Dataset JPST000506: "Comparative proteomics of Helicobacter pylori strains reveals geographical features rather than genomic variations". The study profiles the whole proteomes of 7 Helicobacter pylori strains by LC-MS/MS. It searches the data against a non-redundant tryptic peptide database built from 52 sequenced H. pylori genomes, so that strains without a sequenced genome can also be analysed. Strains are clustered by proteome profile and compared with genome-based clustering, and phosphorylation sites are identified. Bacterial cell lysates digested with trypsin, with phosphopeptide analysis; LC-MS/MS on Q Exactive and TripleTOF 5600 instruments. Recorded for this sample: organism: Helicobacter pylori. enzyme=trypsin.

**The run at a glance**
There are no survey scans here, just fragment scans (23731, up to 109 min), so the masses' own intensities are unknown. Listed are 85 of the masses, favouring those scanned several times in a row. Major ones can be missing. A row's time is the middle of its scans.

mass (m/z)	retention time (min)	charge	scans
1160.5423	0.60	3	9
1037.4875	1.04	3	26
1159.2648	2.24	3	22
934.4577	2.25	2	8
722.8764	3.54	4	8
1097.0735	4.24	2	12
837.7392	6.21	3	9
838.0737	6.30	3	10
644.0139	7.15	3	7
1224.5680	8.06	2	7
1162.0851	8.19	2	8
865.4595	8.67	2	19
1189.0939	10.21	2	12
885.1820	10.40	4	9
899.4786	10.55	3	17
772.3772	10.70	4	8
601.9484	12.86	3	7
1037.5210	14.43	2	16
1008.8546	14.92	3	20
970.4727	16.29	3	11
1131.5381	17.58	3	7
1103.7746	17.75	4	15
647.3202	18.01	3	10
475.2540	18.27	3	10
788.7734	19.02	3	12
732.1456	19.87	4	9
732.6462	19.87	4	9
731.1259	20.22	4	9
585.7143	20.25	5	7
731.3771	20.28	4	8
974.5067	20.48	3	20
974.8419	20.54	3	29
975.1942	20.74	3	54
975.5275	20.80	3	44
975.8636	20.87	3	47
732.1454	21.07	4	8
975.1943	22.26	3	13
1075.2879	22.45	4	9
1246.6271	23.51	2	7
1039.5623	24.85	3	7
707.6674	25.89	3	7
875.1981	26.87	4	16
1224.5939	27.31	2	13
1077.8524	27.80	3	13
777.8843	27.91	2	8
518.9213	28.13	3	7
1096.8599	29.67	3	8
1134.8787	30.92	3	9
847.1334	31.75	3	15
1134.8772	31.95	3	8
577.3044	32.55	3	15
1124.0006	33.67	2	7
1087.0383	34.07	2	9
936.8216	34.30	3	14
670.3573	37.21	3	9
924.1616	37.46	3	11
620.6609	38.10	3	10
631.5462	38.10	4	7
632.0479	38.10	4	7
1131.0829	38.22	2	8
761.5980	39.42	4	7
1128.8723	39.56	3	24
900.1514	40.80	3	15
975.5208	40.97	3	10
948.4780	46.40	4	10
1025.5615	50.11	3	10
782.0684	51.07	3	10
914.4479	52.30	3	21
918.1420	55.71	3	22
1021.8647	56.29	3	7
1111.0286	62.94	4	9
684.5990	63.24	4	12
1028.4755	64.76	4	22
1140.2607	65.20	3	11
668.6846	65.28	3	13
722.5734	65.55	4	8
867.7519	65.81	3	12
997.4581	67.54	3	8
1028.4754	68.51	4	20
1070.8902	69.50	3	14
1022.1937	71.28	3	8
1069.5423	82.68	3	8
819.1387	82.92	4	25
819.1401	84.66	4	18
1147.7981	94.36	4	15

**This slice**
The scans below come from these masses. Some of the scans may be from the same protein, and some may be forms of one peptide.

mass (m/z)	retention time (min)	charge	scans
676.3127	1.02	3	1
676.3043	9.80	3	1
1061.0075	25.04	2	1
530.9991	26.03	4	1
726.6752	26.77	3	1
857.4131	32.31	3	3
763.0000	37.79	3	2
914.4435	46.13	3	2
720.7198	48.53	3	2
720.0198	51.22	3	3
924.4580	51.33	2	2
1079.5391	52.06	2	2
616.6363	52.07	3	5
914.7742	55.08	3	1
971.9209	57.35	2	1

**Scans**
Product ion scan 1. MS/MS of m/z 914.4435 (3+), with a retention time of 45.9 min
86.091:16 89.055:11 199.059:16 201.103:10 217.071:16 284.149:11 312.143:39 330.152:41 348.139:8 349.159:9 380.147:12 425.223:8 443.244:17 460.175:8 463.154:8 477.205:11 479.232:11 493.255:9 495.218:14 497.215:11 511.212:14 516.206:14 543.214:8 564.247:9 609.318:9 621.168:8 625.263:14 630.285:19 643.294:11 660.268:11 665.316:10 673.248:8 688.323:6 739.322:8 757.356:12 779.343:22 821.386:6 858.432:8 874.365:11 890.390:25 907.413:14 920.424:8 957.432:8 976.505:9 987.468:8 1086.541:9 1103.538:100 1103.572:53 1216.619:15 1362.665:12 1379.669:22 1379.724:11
Peptide: DTLIYPYSFYVYLPVQNGENFAK (90%)
From: Succinyldiaminopimelate transaminase (HGK51_03070, A0ABD7CBV6)
Assigned peaks: 443.244 [b_4], 495.218 [internal PYSF], 511.212 [internal YPYS], 665.316 [y_6], 779.343 [y_7], 890.390 [y_8-NH3], 907.413 [y_8], 1103.538 [y_10], 1216.619 [y_11], 1362.665 [b_11], 1379.669 [y_12]

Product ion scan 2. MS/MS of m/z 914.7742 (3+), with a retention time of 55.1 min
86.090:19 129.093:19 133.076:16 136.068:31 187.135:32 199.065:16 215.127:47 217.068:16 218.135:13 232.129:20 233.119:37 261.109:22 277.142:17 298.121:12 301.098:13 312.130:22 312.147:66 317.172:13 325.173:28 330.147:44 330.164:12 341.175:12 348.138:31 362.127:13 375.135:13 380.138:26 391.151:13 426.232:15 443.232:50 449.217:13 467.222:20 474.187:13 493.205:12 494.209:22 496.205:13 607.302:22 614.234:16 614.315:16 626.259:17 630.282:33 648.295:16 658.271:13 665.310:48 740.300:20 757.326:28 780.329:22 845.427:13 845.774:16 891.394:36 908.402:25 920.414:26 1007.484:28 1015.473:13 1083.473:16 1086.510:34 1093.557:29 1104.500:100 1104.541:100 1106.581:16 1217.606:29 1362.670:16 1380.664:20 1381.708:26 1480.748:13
Against scan 1, the neutral mass is about 0.99 Da heavier. The peaks in common include that scan's b_11 and y_6. Moved by the same mass: scan 1's y_8 to 908.402, y_10 to 1104.541, y_11 to 1217.606, y_12 to 1380.664.
Peptide: DTLIYPYSFYVYLPVQN(deam)GENFAK (85%) or anything else (15%)
From: Succinyldiaminopimelate transaminase (HGK51_03070, A0ABD7CBV6)
Assigned peaks: 330.164 [b_3], 648.295 [y_6-NH3], 665.310 [y_6], 891.394 [y_8-NH3], 908.402 [y_8], 1007.484 [y_9], 1086.510 [y_10-H2O], 1104.541 [y_10], 1217.606 [y_11], 1362.670 [b_11], 1380.664 [y_12]

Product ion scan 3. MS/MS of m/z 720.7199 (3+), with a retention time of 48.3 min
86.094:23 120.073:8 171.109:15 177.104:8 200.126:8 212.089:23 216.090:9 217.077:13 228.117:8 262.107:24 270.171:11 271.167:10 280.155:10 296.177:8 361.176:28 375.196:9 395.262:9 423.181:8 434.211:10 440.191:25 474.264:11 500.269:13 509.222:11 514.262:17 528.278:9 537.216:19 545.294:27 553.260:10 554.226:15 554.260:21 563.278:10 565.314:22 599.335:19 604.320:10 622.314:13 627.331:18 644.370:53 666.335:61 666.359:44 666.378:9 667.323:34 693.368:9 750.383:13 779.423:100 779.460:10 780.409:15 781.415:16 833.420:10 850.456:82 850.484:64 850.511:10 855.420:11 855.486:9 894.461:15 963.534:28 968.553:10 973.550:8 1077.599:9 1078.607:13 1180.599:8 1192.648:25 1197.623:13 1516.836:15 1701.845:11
Peptide: VAVFNLPDLNNLAITNYIR (85%) or anything else (15%)
From: Cytotoxin associated protein A (cagA, Q60FQ7) (or a close relative)
Assigned peaks: 86.094 [immonium L/I], 514.262 [b_5-NH3], 554.260 [internal PDLNN], 565.314 [y_4], 644.370 [b_6], 666.359 [y_5], 750.383 [y_13-NH3^2], 850.484 [y_7], 1077.599 [y_9], 1180.599 [b_11-NH3], 1197.623 [b_11], 1516.836 [y_13]

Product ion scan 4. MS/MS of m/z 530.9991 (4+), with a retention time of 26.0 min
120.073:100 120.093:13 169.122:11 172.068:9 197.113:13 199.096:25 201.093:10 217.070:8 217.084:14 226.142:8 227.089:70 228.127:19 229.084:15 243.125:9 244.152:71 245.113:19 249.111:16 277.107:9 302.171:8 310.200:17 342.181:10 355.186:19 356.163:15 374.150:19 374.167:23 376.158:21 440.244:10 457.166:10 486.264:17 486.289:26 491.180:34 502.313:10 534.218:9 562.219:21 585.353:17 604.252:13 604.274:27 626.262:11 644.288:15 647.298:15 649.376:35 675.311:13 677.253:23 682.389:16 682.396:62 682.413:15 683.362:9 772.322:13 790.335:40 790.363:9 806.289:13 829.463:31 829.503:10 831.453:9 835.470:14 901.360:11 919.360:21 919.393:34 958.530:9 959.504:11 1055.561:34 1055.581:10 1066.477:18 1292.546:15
Peptide: LPMFDADEFPEFPVIEPK (95%)
From: a variant or close relative of Beta sliding clamp (dnaN, Q9ZLX4)
Assigned peaks: 342.181 [b_3], 486.289 [y_4], 585.353 [y_5], 604.274 [b_5], 675.311 [b_6], 682.413 [y_6], 772.322 [b_7-H2O], 790.335 [b_7], 829.463 [y_7], 901.360 [b_8-H2O], 919.393 [b_8], 958.530 [y_8], 1055.581 [y_9], 1292.546 [b_11]

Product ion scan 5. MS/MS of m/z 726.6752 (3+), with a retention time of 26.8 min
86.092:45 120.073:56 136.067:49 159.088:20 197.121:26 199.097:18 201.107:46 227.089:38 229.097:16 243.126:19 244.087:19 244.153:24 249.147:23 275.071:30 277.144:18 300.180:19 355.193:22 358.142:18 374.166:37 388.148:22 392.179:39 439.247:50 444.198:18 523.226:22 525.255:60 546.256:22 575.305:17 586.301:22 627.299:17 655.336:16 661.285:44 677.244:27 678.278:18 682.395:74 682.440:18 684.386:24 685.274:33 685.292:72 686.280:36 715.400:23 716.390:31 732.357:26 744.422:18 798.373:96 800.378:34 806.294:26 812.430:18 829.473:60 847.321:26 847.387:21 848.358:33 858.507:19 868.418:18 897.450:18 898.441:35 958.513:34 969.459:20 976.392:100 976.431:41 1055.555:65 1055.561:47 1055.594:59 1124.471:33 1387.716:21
Peptide: no confident match

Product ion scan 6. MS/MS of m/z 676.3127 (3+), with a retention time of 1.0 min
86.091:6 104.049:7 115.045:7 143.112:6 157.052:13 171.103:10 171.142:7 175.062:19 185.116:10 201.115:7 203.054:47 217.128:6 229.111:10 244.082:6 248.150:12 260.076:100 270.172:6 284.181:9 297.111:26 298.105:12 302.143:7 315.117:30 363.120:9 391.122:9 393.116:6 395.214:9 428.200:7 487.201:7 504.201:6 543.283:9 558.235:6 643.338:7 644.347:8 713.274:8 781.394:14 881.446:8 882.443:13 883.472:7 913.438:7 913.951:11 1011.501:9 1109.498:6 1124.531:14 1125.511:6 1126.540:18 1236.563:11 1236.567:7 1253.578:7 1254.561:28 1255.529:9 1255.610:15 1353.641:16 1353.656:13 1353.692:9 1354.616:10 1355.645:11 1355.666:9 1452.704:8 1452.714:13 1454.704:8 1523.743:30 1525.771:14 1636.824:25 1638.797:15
Peptide: SDGMLAVVEN(deam)ETHTFFTK (40%) or anything else (60%)
From: a variant or close relative of Beta sliding clamp (dnaN, Q9ZLX4), if the peptide is right
Assigned peaks: 391.122 [b_4], 643.338 [y_5], 881.446 [y_7], 1125.511 [y_9], 1236.563 [y_10-H2O], 1254.561 [y_10], 1353.641 [y_11], 1452.704 [y_12], 1523.743 [y_13], 1636.824 [y_14]

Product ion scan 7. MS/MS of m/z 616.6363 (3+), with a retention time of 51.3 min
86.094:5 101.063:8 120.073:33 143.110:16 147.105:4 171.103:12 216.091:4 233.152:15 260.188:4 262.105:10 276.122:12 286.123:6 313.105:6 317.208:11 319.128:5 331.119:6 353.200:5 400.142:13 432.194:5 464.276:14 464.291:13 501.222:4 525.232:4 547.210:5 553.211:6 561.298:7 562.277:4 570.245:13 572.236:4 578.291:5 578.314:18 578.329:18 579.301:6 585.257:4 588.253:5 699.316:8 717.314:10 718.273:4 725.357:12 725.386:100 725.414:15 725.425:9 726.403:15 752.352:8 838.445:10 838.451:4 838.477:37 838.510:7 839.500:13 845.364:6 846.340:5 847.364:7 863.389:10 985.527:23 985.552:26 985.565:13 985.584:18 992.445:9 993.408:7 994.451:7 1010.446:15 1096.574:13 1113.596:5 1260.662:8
Peptide: AVDNTSFQFLFNFGLK (99%)
From: Outer membrane protein (EGV97_05835, A0A4Y4XFC9)
Assigned peaks: 86.094 [immonium L/I], 331.119 [internal DNT], 464.291 [y_4], 501.222 [b_5], 561.298 [y_5-NH3], 570.245 [b_6-H2O], 578.329 [y_5], 588.253 [b_6], 717.314 [b_7-H2O], 725.386 [y_6], 838.477 [y_7], 845.364 [b_8-H2O], 846.340 [b_8-NH3], 863.389 [b_8], 985.552 [y_8], 992.445 [b_9-H2O], 993.408 [b_9-NH3], 1010.446 [b_9], 1096.574 [y_9-NH3], 1113.596 [y_9], 1260.662 [y_10]

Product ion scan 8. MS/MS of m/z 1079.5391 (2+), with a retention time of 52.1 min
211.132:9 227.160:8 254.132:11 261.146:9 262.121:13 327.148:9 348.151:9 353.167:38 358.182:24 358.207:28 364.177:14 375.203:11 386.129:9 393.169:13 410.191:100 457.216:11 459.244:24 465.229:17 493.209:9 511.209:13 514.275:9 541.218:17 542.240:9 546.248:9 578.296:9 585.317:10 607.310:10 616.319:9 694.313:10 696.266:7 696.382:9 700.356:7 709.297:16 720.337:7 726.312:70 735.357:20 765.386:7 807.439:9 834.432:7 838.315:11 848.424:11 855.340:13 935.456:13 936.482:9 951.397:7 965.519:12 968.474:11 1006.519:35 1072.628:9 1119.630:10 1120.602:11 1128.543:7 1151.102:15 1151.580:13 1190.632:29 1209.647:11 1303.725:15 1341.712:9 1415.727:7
Peptide: (pyro)-QIQGMNAELAIASLEFTPNK (90%)
From: Large ribosomal subunit protein uL22 (rplV, P56047)
Assigned peaks: 358.207 [y_3], 393.169 [b_4-NH3], 709.297 [b_7-NH3], 726.312 [b_7], 735.357 [y_6], 1006.519 [y_9], 1190.632 [y_11], 1303.725 [y_12], 1415.727 [y_13-NH3]

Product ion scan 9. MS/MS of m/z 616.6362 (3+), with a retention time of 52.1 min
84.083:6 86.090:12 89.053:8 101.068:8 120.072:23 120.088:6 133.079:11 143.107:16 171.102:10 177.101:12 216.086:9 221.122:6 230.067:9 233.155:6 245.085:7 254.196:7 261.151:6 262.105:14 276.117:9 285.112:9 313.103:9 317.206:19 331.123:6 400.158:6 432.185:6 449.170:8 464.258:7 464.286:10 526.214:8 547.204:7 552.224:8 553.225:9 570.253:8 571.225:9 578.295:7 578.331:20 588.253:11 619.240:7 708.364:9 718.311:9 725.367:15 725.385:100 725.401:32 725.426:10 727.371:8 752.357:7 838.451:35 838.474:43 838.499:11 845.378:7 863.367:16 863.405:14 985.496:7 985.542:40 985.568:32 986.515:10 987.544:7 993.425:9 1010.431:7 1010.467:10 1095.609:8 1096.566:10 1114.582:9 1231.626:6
The same precursor as scan 7. The peaks in common include scan 7's b_6, b_8, b_9, y_4, y_5, y_6, y_7 and y_8.
Peptide: AVDNTSFQFLFNFGLK (90%)
From: Outer membrane protein (EGV97_05835, A0A4Y4XFC9)
Assigned peaks: 331.123 [internal DNT], 464.286 [y_4], 570.253 [b_6-H2O], 571.225 [b_6-NH3], 578.331 [y_5], 588.253 [b_6], 708.364 [y_6-NH3], 718.311 [b_7-NH3], 725.401 [y_6], 838.474 [y_7], 845.378 [b_8-H2O], 863.405 [b_8], 985.542 [y_8], 993.425 [b_9-NH3], 1010.467 [b_9], 1096.566 [y_9-NH3]

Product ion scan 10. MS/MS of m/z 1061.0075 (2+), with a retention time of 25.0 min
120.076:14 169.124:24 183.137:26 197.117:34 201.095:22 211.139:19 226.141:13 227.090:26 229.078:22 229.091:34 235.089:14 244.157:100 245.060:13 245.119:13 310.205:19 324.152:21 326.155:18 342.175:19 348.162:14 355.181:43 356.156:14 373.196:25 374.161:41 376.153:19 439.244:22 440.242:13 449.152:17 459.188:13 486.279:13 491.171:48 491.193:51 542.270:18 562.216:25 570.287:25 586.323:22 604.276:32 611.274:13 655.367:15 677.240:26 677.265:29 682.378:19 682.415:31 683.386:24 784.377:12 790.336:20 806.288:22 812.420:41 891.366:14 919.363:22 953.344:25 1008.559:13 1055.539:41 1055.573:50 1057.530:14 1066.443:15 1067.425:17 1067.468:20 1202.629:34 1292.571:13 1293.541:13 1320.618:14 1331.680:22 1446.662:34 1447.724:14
Peptide: not identified

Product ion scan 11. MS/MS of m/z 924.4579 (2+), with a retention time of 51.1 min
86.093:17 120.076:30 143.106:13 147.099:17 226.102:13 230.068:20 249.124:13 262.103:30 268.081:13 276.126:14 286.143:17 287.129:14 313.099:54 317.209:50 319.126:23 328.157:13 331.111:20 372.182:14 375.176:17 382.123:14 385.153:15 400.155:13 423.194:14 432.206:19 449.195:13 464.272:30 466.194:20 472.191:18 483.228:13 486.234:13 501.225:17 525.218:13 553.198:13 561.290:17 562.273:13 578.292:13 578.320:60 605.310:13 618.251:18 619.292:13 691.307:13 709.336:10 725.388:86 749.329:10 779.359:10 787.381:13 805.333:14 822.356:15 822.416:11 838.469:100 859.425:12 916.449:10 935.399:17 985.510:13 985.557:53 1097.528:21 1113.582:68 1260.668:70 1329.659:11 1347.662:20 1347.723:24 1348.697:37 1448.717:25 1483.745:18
Same neutral mass as scan 7, in a different charge state and at about the same time. Recurring here: scan 7's b_5, y_5, y_6, y_7, y_8, y_9 and y_10.
Peptide: AVDNTSFQFLFNFGLK (90%)
From: Outer membrane protein (EGV97_05835, A0A4Y4XFC9)
Assigned peaks: 86.093 [immonium L/I], 286.143 [b_3], 317.209 [y_3], 483.228 [b_5-H2O], 501.225 [b_5], 561.290 [y_5-NH3], 578.320 [y_5], 725.388 [y_6], 838.469 [y_7], 985.557 [y_8], 1113.582 [y_9], 1260.668 [y_10], 1347.723 [y_11], 1448.717 [y_12]

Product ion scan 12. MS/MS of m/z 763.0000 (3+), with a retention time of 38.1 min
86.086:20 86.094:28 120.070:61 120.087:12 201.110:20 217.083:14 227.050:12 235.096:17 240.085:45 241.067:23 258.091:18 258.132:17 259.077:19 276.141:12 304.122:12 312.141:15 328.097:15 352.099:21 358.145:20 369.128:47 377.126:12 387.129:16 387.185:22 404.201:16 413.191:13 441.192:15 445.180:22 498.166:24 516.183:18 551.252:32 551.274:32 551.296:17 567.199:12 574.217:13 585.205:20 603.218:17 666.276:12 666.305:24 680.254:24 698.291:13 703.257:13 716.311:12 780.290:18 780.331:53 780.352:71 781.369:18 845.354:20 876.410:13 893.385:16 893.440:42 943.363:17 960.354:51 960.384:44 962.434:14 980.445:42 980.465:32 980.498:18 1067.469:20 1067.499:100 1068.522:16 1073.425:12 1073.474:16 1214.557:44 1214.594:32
Peptide: EQEESLEDIFSSLNDFQEK (99%)
From: TonB C-terminal domain-containing protein (EC574_07625, A0A438ZE24) (or a close relative)
Assigned peaks: 86.094 [immonium L/I], 276.141 [y_4^2], 387.185 [y_3-NH3], 551.274 [y_4], 585.205 [b_5-H2O], 603.218 [b_5], 666.305 [y_5], 698.291 [b_6-H2O], 716.311 [b_6], 780.352 [y_6], 845.354 [b_7], 876.410 [y_7-NH3], 893.440 [y_7], 943.363 [b_8-NH3], 960.384 [b_8], 980.465 [y_8], 1067.499 [y_9], 1073.474 [b_9], 1214.557 [y_10]

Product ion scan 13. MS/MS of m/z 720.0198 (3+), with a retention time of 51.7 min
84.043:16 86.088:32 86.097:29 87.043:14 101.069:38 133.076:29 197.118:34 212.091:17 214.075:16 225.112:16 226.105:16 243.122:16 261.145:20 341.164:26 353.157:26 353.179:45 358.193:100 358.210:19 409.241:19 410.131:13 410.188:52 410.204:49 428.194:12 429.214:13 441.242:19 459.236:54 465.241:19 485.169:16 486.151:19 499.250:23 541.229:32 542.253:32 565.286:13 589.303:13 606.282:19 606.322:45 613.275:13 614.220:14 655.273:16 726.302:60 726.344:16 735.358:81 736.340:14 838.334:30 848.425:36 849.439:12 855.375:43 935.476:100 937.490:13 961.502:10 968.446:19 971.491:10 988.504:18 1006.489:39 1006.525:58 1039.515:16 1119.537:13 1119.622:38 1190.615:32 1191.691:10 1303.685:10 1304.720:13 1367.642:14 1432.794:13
Same neutral mass as scan 8, at another charge and at about the same time. The peaks in common include scan 8's y_3, y_6 and y_9.
Peptide: (pyro)-QIQGMNAELAIASLEFTPNK (99%)
From: Large ribosomal subunit protein uL22 (rplV, P56047)
Assigned peaks: 84.043 [a_1], 86.097 [immonium L/I], 353.179 [b_3], 358.210 [y_3], 410.204 [b_4], 441.242 [y_4-H2O], 459.236 [y_8-H2O^2], 589.303 [y_5-NH3], 606.322 [y_5], 735.358 [y_6], 838.334 [b_8-NH3], 855.375 [b_8], 935.476 [y_8], 968.446 [b_9], 988.504 [y_9-H2O], 1006.525 [y_9], 1119.622 [y_10], 1432.794 [y_13]

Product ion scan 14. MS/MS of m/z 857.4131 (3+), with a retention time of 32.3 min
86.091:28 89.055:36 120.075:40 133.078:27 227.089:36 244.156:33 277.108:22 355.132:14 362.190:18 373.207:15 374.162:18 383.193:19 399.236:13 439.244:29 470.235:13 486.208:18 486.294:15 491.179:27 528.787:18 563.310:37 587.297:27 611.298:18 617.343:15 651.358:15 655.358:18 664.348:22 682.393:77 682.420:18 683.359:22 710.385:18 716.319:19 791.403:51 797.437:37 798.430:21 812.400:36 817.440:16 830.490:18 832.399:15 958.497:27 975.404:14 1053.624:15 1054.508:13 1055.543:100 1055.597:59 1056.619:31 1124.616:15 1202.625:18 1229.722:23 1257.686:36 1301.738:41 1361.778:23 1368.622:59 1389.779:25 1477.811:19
Compared with scan 4, this peptide measures about 449.25 Da heavier. Shared peaks include that scan's y_4, y_6 and y_9. Moved by the same mass: scan 4's b_8 to 1368.622 (b_12 here).
Peptide: SSFKLPMFDADEFPEFPVIEPK (90%)
From: a variant or close relative of Beta sliding clamp (dnaN, Q9ZLX4)
Assigned peaks: 373.207 [y_3], 486.294 [y_4], 563.310 [b_5], 682.420 [y_6], 791.403 [b_7], 1055.597 [y_9], 1202.625 [y_10], 1368.622 [b_12]

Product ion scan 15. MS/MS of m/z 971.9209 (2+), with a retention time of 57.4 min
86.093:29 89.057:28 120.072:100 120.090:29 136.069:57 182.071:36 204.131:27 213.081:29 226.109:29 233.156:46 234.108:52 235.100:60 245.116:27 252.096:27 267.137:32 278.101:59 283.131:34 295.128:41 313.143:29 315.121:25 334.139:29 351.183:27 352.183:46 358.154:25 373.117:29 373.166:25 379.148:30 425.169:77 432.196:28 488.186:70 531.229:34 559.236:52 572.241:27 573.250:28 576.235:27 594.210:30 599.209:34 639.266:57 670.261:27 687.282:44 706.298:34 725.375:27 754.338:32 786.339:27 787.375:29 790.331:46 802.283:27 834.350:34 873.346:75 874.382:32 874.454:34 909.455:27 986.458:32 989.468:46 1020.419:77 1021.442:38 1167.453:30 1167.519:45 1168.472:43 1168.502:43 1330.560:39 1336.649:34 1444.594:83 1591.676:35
Peptide: DKEDAQDAFFYNFLGY (99%)
From: ATP-dependent nuclease subunit B (RGC53_00250, A0AAW8XAS4)
Assigned peaks: 86.093 [immonium L/I], 334.139 [internal DAF], 352.183 [y_3], 373.166 [b_3], 488.186 [b_4], 559.236 [b_5], 670.261 [b_6-NH3], 687.282 [b_6], 873.346 [b_8], 1020.419 [b_9], 1330.560 [b_11], 1444.594 [b_12], 1591.676 [b_13]

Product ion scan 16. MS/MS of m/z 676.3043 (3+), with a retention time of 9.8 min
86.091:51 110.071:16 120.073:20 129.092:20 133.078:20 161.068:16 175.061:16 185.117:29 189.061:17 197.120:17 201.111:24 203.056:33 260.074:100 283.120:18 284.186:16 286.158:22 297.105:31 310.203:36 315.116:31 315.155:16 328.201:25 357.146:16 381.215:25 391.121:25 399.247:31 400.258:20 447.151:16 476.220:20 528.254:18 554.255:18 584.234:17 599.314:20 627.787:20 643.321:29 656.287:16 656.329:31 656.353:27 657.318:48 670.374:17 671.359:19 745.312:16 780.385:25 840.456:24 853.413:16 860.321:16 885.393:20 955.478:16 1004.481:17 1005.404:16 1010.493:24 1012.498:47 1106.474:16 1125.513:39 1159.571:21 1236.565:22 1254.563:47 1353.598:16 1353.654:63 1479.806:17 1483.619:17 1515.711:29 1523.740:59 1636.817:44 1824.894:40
Peptide: SDGMLAVVEN(deam)ETHTFFTK (55%) or anything else (45%)
From: a variant or close relative of Beta sliding clamp (dnaN, Q9ZLX4), if the peptide is right
Assigned peaks: 110.071 [immonium H], 391.121 [b_4], 554.255 [y_9-H2O^2], 627.787 [y_10^2], 1010.493 [y_8], 1125.513 [y_9], 1236.565 [y_10-H2O], 1254.563 [y_10], 1523.740 [y_13], 1636.817 [y_14], 1824.894 [y_16]

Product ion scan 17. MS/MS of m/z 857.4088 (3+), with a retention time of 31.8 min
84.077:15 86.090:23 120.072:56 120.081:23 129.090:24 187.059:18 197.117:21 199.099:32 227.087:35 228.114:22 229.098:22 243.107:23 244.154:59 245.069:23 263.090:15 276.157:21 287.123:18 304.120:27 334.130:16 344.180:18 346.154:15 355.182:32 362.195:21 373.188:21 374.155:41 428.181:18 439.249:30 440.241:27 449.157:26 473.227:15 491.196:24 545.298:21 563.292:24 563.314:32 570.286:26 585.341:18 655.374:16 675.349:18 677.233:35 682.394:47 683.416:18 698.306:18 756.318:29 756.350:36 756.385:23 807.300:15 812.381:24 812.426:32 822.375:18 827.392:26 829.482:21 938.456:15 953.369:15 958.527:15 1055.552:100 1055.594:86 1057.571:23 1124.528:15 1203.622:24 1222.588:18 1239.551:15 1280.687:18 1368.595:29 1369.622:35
Peptide: unidentified

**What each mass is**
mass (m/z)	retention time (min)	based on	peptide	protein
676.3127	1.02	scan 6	SDGMLAVVEN(deam)ETHTFFTK (only a guess)	a variant or close relative of dnaN, if the peptide is right
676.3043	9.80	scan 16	SDGMLAVVEN(deam)ETHTFFTK (uncertain)	a variant or close relative of dnaN, if the peptide is right
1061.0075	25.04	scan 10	unassigned	-
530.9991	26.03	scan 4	LPMFDADEFPEFPVIEPK	a variant or close relative of dnaN
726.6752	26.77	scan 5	unassigned	-
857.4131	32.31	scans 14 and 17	SSFKLPMFDADEFPEFPVIEPK	a variant or close relative of dnaN
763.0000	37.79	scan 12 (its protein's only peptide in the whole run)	EQEESLEDIFSSLNDFQEK	TonB C-terminal domain-containing protein (A0A438ZE24) (or a close relative) (rests on one peptide)
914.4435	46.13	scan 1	DTLIYPYSFYVYLPVQNGENFAK	Succinyldiaminopimelate transaminase (A0ABD7CBV6)
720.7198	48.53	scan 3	VAVFNLPDLNNLAITNYIR	cagA (or a close relative)
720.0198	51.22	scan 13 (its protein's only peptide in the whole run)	(pyro)-QIQGMNAELAIASLEFTPNK	rplV (rests on one peptide)
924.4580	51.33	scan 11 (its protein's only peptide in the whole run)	AVDNTSFQFLFNFGLK	Outer membrane protein (A0A4Y4XFC9) (rests on one peptide)
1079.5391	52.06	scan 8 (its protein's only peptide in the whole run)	(pyro)-QIQGMNAELAIASLEFTPNK	rplV (rests on one peptide)
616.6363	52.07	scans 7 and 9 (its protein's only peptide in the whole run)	AVDNTSFQFLFNFGLK	Outer membrane protein (A0A4Y4XFC9) (rests on one peptide)
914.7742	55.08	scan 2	DTLIYPYSFYVYLPVQN(deam)GENFAK	Succinyldiaminopimelate transaminase (A0ABD7CBV6)
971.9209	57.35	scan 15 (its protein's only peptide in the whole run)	DKEDAQDAFFYNFLGY	ATP-dependent nuclease subunit B (A0AAW8XAS4) (rests on one peptide)

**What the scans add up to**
- Scans 4 and 14: 2 peptides of Beta sliding clamp (dnaN, Q9ZLX4) or of its close relatives. Scans 6 and 16 may belong here too.